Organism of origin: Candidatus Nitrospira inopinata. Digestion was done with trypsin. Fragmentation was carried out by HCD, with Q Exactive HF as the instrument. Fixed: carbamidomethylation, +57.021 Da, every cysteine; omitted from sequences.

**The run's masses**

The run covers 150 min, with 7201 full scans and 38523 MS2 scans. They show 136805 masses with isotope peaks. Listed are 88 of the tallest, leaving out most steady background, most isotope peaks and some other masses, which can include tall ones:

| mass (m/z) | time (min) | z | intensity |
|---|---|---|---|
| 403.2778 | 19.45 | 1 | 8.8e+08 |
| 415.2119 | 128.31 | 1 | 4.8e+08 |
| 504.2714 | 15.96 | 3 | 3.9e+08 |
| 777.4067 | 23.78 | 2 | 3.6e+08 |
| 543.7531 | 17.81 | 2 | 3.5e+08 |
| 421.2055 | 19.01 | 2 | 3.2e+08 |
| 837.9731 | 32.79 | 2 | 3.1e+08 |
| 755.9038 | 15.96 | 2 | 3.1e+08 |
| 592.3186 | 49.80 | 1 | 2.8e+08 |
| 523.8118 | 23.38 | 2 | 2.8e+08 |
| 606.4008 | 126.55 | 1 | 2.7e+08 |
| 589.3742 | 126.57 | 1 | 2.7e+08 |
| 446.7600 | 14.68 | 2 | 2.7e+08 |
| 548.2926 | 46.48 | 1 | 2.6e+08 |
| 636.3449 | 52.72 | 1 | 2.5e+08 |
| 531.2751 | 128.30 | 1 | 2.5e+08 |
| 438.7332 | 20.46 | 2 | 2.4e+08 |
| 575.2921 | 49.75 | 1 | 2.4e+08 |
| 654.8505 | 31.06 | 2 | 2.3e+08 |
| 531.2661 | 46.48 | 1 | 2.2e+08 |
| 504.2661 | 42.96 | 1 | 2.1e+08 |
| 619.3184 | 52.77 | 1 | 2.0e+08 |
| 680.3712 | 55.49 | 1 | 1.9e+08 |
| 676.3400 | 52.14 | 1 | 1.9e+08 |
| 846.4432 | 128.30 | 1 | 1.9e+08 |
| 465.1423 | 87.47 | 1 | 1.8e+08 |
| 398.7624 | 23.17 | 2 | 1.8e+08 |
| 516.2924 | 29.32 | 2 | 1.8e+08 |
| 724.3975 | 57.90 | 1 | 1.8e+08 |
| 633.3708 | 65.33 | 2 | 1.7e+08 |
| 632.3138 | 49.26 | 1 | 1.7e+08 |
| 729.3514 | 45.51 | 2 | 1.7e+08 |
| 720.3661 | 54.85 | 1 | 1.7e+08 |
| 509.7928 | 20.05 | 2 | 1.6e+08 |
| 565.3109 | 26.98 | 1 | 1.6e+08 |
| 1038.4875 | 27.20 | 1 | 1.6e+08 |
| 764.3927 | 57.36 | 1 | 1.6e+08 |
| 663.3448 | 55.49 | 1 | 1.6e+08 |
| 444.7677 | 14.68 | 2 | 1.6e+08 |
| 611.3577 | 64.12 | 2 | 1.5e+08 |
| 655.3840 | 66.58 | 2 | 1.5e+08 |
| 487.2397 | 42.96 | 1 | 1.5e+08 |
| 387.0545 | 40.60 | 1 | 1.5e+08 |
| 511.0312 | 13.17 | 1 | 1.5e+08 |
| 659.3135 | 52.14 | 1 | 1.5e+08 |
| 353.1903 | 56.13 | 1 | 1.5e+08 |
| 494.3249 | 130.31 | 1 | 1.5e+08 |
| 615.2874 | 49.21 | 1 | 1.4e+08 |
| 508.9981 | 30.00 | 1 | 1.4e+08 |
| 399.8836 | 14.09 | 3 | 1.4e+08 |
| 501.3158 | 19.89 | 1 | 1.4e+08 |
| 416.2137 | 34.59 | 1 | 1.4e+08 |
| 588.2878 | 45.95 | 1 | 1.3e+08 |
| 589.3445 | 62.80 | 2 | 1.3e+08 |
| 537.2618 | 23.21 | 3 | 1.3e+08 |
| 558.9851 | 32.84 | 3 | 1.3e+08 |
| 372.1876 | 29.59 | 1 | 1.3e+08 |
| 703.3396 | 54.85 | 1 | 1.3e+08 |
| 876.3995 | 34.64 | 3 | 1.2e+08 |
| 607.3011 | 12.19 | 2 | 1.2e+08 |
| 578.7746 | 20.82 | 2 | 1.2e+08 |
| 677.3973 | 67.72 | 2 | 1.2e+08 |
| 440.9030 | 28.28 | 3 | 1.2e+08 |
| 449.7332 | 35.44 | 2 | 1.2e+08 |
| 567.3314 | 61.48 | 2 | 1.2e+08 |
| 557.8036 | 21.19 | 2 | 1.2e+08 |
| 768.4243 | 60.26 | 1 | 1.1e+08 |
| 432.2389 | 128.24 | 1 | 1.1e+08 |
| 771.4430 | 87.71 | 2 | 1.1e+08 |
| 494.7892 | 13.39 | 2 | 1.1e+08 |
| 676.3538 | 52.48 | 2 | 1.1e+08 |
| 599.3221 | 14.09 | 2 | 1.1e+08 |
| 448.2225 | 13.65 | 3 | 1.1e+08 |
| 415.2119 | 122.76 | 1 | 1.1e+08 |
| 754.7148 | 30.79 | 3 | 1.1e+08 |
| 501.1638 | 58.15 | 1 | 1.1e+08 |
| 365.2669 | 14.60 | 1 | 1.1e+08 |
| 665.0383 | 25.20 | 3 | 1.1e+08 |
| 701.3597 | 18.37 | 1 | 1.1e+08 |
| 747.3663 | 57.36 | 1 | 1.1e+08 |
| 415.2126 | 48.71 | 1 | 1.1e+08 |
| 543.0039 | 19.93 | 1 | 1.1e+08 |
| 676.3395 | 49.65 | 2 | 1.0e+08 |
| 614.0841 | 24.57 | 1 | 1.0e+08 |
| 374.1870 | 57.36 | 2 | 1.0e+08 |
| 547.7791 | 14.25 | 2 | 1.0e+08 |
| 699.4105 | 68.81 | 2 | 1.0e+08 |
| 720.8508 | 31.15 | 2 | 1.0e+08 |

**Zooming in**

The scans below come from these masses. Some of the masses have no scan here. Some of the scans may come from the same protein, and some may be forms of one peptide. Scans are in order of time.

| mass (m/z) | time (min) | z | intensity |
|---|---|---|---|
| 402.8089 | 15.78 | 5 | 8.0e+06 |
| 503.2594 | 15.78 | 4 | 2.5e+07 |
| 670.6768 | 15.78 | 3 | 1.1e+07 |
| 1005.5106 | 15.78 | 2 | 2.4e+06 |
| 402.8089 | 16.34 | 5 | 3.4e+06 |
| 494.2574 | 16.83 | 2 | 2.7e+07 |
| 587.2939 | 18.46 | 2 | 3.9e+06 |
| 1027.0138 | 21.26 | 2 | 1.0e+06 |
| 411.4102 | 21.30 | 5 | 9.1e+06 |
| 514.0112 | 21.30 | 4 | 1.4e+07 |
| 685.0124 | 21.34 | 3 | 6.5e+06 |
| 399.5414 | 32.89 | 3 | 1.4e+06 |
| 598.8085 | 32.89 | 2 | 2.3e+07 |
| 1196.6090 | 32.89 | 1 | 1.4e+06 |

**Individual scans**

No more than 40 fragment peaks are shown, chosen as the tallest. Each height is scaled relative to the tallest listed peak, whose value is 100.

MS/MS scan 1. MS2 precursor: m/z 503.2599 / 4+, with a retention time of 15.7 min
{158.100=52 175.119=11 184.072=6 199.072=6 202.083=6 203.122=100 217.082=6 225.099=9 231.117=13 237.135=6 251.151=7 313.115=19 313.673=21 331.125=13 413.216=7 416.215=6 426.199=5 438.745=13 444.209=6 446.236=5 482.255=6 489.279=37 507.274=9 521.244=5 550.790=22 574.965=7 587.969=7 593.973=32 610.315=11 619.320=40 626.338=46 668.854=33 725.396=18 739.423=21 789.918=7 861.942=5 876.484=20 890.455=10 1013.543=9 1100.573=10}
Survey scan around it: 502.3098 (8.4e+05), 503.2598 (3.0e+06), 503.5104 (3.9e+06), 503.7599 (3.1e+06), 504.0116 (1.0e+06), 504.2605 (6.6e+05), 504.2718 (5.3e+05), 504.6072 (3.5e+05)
Annotation: 175.119 = y1, 184.072 = int(GGS-H2O), 199.072 = int(SE-H2O), 202.083 = int(GGS), 203.122 = a2, 217.082 = int(SE), 225.099 = int(HS), 231.117 = b2, 237.135 = int(VH), 251.151 = int(HL), 313.673 = y6++, 331.125 = int(GGSE), 413.216 = y11+++, 438.745 = y8++, 446.236 = y12+++, 489.279 = y5, 507.274 = y9++, 550.790 = y10++, 574.965 = y16+++, 593.973 = y17+++, 610.315 = y11-H2O++, 619.320 = y11++, 626.338 = y6, 668.854 = y12++, 725.396 = y13++, 739.423 = y7, 789.918 = y14++, 861.942 = y16++, 876.484 = y8, 890.455 = y17++, 1013.543 = y9, 1100.573 = y10
Peptide matches:
1. MVGGSEIVHSHHLHGGSIR (confident)

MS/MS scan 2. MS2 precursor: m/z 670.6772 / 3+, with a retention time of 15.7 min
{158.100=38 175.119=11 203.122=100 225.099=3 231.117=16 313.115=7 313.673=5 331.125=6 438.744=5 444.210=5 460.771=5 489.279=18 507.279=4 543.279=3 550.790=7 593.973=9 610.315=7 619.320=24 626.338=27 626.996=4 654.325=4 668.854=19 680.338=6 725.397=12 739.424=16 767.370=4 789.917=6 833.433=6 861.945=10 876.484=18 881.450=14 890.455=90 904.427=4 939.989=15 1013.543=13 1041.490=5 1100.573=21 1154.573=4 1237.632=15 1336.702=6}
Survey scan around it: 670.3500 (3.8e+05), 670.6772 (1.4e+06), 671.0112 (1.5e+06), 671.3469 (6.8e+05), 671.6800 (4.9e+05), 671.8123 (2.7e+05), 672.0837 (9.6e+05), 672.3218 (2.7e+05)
The same neutral mass as scan 1, in a different charge state and at about the same time. Recurring here: scan 1's y10++, y11++, y12++, y13++, y14++, y16++, y17++ and y17+++.
Annotation: 175.119 = y1, 203.122 = a2, 225.099 = int(HS), 231.117 = b2, 313.673 = y6++, 331.125 = int(GGSE), 438.744 = y8++, 489.279 = y5, 507.279 = y9++, 550.790 = y10++, 593.973 = y17+++, 610.315 = y11-H2O++, 619.320 = y11++, 626.338 = y6, 626.996 = y18+++, 668.854 = y12++, 725.397 = y13++, 739.424 = y7, 789.917 = y14++, 833.433 = y15++, 861.945 = y16++, 876.484 = y8, 881.450 = y17-H2O++, 890.455 = y17++, 939.989 = y18++, 1013.543 = y9, 1100.573 = y10, 1237.632 = y11, 1336.702 = y12
Peptide matches:
1. MVGGSEIVHSHHLHGGSIR (confident)

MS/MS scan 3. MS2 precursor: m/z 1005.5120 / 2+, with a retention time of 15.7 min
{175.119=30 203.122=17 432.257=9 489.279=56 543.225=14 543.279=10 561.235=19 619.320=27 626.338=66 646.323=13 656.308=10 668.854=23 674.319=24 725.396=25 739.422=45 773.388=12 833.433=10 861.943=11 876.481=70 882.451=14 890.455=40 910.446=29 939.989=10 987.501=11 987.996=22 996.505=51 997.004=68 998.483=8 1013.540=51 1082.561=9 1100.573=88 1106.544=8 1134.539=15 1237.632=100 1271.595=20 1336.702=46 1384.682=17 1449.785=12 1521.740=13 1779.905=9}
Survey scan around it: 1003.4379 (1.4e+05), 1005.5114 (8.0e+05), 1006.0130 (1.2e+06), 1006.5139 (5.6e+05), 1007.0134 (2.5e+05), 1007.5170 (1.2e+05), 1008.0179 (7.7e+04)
The same neutral mass as scan 2, in a different charge state and at about the same time. The peaks in common include scan 2's y11++, y12, y12++, y13++, y15++, y16++, y17++ and y18++.
Annotation: 175.119 = y1, 203.122 = a2, 432.257 = y4, 489.279 = y5, 543.225 = b6-H2O, 561.235 = b6, 619.320 = y11++, 626.338 = y6, 646.323 = a7, 656.308 = b7-H2O, 668.854 = y12++, 674.319 = b7, 725.396 = y13++, 739.422 = y7, 773.388 = b8, 833.433 = y15++, 861.943 = y16++, 876.481 = y8, 882.451 = a9, 890.455 = y17++, 910.446 = b9, 939.989 = y18++, 996.505 = prec-H2O++, 997.004 = prec-NH3++, 1013.540 = y9, 1082.561 = y10-H2O, 1100.573 = y10, 1106.544 = a11, 1134.539 = b11, 1237.632 = y11, 1271.595 = b12, 1336.702 = y12, 1384.682 = b13, 1449.785 = y13, 1521.740 = b14, 1779.905 = y17
Peptide matches:
1. MVGGSEIVHSHHLHGGSIR (confident)

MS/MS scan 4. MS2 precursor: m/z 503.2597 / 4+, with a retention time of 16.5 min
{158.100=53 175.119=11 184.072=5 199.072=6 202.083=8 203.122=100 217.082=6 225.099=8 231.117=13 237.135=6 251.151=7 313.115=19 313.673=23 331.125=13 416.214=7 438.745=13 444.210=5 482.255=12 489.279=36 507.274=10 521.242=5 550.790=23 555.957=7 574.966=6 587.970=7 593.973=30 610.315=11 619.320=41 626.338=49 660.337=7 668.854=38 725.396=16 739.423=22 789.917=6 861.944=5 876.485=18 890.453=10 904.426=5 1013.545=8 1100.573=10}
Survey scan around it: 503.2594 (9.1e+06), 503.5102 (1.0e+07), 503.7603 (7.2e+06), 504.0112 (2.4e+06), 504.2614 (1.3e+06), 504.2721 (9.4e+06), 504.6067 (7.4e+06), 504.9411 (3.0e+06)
The same neutral mass as scan 2, in a different charge state. Recurring here: scan 2's y10++, y11++, y12++, y13++, y14++, y16++, y17++ and y17+++.
Annotation: 175.119 = y1, 184.072 = int(GGS-H2O), 199.072 = int(SE-H2O), 202.083 = int(GGS), 203.122 = a2, 217.082 = int(SE), 225.099 = int(HS), 231.117 = b2, 237.135 = int(VH), 251.151 = int(HL), 313.673 = y6++, 331.125 = int(GGSE), 438.745 = y8++, 489.279 = y5, 507.274 = y9++, 550.790 = y10++, 555.957 = y15+++, 574.966 = y16+++, 593.973 = y17+++, 610.315 = y11-H2O++, 619.320 = y11++, 626.338 = y6, 660.337 = y12-NH3++, 668.854 = y12++, 725.396 = y13++, 739.423 = y7, 789.917 = y14++, 861.944 = y16++, 876.485 = y8, 890.453 = y17++, 1013.545 = y9, 1100.573 = y10
Peptide matches:
1. MVGGSEIVHSHHLHGGSIR (confident)

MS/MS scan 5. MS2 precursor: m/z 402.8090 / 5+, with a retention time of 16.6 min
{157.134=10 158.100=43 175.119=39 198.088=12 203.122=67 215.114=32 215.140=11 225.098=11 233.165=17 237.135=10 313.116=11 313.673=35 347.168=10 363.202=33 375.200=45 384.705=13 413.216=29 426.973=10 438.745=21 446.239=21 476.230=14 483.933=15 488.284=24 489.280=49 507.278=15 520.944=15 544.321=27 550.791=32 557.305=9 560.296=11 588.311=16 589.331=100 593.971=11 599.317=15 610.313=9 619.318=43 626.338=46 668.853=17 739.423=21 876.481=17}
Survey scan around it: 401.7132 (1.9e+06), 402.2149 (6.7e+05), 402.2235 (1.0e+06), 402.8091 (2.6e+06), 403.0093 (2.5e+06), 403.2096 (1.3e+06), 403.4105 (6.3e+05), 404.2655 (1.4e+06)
The same neutral mass as scan 3, in a different charge state. Recurring here: that scan's y1, y5, y6, y7, y8, y11++ and y12++.
Annotation: 175.119 = y1, 203.122 = a2, 225.098 = int(HS), 237.135 = int(VH), 313.673 = y6++, 413.216 = y11+++, 438.745 = y8++, 446.239 = y12+++, 483.933 = y13+++, 489.280 = y5, 507.278 = y9++, 550.791 = y10++, 593.971 = y17+++, 610.313 = y11-H2O++, 619.318 = y11++, 626.338 = y6, 668.853 = y12++, 739.423 = y7, 876.481 = y8
Peptide matches:
1. MVGGSEIVHSHHLHGGSIR (confident)

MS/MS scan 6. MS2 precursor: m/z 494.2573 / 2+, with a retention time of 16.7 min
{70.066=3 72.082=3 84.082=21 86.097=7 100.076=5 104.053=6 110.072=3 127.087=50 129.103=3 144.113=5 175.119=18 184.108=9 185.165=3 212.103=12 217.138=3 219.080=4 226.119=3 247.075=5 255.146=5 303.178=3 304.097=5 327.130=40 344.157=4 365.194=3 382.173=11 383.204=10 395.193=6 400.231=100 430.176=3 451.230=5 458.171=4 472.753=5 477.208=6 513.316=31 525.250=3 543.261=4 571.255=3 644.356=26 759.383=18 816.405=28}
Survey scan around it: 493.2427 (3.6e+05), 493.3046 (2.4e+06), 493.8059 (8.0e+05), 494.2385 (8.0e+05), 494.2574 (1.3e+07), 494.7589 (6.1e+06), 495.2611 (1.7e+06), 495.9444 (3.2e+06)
Annotation: 70.066 = P immonium, 84.082 = K-NH3 immonium, 86.097 = L/I immonium, 104.053 = M immonium, 144.113 = a1, 175.119 = y1, 212.103 = b2-NH3, 219.080 = int(DM-CO), 226.119 = int(PQ), 247.075 = int(DM), 303.178 = y2, 304.097 = int(GDM), 327.130 = b3-NH3, 344.157 = b3, 383.204 = y3-NH3, 400.231 = y3, 458.171 = b4-NH3, 513.316 = y4, 571.255 = b5-NH3, 644.356 = y5, 759.383 = y6, 816.405 = y7
Peptide matches:
1. (+43.01)-KGDMLPQR (leaning)
2. K(+43.01)GDMLPQR (doubtful)
These differ only in where the modification sits.

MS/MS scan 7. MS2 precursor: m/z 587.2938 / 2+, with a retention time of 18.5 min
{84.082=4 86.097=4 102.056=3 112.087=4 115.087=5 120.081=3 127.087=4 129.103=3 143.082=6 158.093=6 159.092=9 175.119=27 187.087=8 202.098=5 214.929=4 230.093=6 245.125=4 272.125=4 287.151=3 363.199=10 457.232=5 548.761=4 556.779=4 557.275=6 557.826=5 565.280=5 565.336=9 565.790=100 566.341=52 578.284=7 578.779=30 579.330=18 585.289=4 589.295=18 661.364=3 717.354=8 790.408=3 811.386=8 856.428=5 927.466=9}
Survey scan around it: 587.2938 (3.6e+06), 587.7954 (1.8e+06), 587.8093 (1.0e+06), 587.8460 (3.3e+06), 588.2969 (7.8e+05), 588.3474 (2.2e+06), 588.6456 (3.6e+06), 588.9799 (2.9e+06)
Annotation: 102.056 = E immonium, 112.087 = R-NH3 immonium, 158.093 = y1-NH3, 159.092 = W immonium, 175.119 = y1, 202.098 = a1, 230.093 = b1, 245.125 = y2-NH3, 363.199 = y3, 457.232 = b3, 578.284 = prec-H2O++, 578.779 = prec-NH3++, 585.289 = b4, 589.295 = y5, 717.354 = y6, 811.386 = b6, 856.428 = y7-NH3, 927.466 = y8-NH3
Peptide matches:
1. (+43.01)-WARQPETSR (fairly confident)

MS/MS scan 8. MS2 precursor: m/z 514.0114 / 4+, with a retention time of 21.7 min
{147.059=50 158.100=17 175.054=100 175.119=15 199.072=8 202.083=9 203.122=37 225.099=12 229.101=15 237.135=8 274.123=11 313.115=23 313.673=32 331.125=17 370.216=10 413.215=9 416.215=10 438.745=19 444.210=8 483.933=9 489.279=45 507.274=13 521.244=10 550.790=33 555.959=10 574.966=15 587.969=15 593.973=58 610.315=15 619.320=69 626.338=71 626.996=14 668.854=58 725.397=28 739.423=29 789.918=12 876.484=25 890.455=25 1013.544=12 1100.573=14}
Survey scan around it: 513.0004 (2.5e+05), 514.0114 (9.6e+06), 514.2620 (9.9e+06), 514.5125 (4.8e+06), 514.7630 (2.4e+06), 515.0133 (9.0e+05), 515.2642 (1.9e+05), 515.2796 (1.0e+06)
Relative to scan 1, the neutral mass is about 43.01 Da heavier. Recurring here: scan 1's y11++, y11+++, y12++, y13++, y14++, y16+++, y17++ and y17+++. Moved by the same mass: that scan's b2 to 274.123.
Annotation: 147.059 = a1, 175.054 = b1, 175.119 = y1, 202.083 = int(GGS), 225.099 = int(HS), 237.135 = int(VH), 274.123 = b2, 313.673 = y6++, 331.125 = int(GGSE), 370.216 = y7++, 413.215 = y11+++, 438.745 = y8++, 483.933 = y13+++, 489.279 = y5, 507.274 = y9++, 550.790 = y10++, 555.959 = y15+++, 574.966 = y16+++, 593.973 = y17+++, 610.315 = y11-H2O++, 619.320 = y11++, 626.338 = y6, 626.996 = y18+++, 668.854 = y12++, 725.397 = y13++, 739.423 = y7, 789.918 = y14++, 876.484 = y8, 890.455 = y17++, 1013.544 = y9, 1100.573 = y10
Peptide matches:
1. (+43.01)-MVGGSEIVHSHHLHGGSIR (leaning)

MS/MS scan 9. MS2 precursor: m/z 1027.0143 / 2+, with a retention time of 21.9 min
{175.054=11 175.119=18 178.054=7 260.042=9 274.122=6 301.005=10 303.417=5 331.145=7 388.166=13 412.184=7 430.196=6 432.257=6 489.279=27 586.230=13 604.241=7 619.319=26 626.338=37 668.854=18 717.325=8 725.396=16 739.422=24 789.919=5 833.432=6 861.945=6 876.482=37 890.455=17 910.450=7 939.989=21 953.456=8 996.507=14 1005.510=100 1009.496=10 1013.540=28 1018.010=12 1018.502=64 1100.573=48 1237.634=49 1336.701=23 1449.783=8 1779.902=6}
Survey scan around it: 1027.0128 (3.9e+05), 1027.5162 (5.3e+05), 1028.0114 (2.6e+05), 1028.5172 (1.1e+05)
Compared with scan 1, the neutral mass is about 43.00 Da heavier. Recurring here: that scan's y9, y10, y11++, y12++, y13++, y14++, y16++ and y17++. Shifted by that mass: that scan's b2 to 274.122.
Annotation: 175.054 = b1, 175.119 = y1, 274.122 = b2, 331.145 = b3, 388.166 = b4, 432.257 = y4, 489.279 = y5, 586.230 = b6-H2O, 604.241 = b6, 619.319 = y11++, 626.338 = y6, 668.854 = y12++, 717.325 = b7, 725.396 = y13++, 739.422 = y7, 789.919 = y14++, 833.432 = y15++, 861.945 = y16++, 876.482 = y8, 890.455 = y17++, 939.989 = y18++, 953.456 = b9, 996.507 = y9-NH3, 1013.540 = y9, 1018.010 = prec-H2O++, 1018.502 = prec-NH3++, 1100.573 = y10, 1237.634 = y11, 1336.701 = y12, 1449.783 = y13, 1779.902 = y17
Peptide matches:
1. (+43.01)-MVGGSEIVHSHHLHGGSIR (fairly confident)

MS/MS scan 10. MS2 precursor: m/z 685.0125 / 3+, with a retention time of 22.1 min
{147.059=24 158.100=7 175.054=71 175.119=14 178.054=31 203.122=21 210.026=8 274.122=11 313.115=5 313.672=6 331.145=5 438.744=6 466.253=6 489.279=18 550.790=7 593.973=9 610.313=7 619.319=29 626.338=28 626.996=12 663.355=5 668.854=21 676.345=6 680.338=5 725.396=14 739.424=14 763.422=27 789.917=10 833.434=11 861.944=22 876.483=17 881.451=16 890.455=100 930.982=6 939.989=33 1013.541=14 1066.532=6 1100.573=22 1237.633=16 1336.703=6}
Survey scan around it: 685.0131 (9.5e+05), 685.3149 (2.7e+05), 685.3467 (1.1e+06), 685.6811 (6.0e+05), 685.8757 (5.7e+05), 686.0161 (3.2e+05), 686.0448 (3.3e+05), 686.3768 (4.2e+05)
The same neutral mass as scan 9, at another charge and at about the same time. The peaks in common include scan 9's y12, y12++, y13++, y14++, y15++, y16++, y17++ and y18++.
Annotation: 147.059 = a1, 175.054 = b1, 175.119 = y1, 274.122 = b2, 313.672 = y6++, 331.145 = b3, 438.744 = y8++, 489.279 = y5, 550.790 = y10++, 593.973 = y17+++, 610.313 = y11-H2O++, 619.319 = y11++, 626.338 = y6, 626.996 = y18+++, 668.854 = y12++, 725.396 = y13++, 739.424 = y7, 789.917 = y14++, 833.434 = y15++, 861.944 = y16++, 876.483 = y8, 881.451 = y17-H2O++, 890.455 = y17++, 930.982 = y18-H2O++, 939.989 = y18++, 1013.541 = y9, 1100.573 = y10, 1237.633 = y11, 1336.703 = y12
Peptide matches:
1. (+43.01)-MVGGSEIVHSHHLHGGSIR (fairly confident)

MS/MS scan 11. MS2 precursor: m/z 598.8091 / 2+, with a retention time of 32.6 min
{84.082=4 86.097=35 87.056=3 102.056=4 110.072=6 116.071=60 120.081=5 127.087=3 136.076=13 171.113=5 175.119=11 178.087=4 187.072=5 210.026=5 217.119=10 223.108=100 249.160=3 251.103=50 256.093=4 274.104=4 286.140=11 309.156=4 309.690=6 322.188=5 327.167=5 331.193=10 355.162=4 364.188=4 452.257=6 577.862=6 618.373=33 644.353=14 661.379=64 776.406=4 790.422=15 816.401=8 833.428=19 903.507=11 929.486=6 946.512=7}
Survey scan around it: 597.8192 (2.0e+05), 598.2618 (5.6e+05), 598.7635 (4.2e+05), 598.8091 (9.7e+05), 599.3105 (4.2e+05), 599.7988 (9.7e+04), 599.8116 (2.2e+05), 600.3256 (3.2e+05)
Annotation: 86.097 = L/I immonium, 120.081 = F immonium, 136.076 = Y immonium, 171.113 = int(LG), 175.119 = y1, 223.108 = a2, 251.103 = b2, 286.140 = int(LGD), 322.188 = y2, 331.193 = y5++, 364.188 = b3, 644.353 = y5-NH3, 661.379 = y5, 776.406 = y6, 816.401 = y7-NH3, 833.428 = y7, 929.486 = y8-NH3, 946.512 = y8
Peptide matches:
1. SYLGDPAK(+43.01)FR (fairly confident)

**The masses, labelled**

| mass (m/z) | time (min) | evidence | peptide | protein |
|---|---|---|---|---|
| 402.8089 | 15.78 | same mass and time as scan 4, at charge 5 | MVGGSEIVHSHHLHGGSIR | Plastocyanin-like domain-containing protein (A0A0S4KVS0) |
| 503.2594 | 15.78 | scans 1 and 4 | MVGGSEIVHSHHLHGGSIR | Plastocyanin-like domain-containing protein (A0A0S4KVS0) |
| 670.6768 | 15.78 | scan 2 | MVGGSEIVHSHHLHGGSIR | Plastocyanin-like domain-containing protein (A0A0S4KVS0) |
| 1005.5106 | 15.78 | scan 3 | MVGGSEIVHSHHLHGGSIR | Plastocyanin-like domain-containing protein (A0A0S4KVS0) |
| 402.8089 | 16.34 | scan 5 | MVGGSEIVHSHHLHGGSIR | Plastocyanin-like domain-containing protein (A0A0S4KVS0) |
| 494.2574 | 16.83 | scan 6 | (+43.01)-KGDMLPQR (site uncertain) | Plastocyanin-like domain-containing protein (A0A0S4KVS0) |
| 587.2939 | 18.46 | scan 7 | (+43.01)-WARQPETSR | Plastocyanin-like domain-containing protein (A0A0S4KVS0) |
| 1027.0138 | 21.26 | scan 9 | (+43.01)-MVGGSEIVHSHHLHGGSIR | Plastocyanin-like domain-containing protein (A0A0S4KVS0) |
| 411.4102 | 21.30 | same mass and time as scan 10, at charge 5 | (+43.01)-MVGGSEIVHSHHLHGGSIR | Plastocyanin-like domain-containing protein (A0A0S4KVS0) |
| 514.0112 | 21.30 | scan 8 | (+43.01)-MVGGSEIVHSHHLHGGSIR (uncertain) | Plastocyanin-like domain-containing protein (A0A0S4KVS0), if the peptide is right |
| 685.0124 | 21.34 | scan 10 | (+43.01)-MVGGSEIVHSHHLHGGSIR | Plastocyanin-like domain-containing protein (A0A0S4KVS0) |
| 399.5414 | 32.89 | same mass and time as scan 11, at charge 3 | SYLGDPAK(+43.01)FR | Plastocyanin-like domain-containing protein (A0A0S4KVS0) |
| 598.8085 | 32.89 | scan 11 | SYLGDPAK(+43.01)FR | Plastocyanin-like domain-containing protein (A0A0S4KVS0) |
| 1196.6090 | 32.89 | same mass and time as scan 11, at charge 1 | SYLGDPAK(+43.01)FR | Plastocyanin-like domain-containing protein (A0A0S4KVS0) |

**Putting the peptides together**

- Scans 1, 2, 3, 4, 5, 6, 7, 9, 10 and 11: 4 peptides of Plastocyanin-like domain-containing protein (NITINOP_0723, A0A0S4KVS0, Candidatus Nitrospira). These scans cover residues 326-333 and 389-426 of its 1577 residues. Scan 8 may belong here too.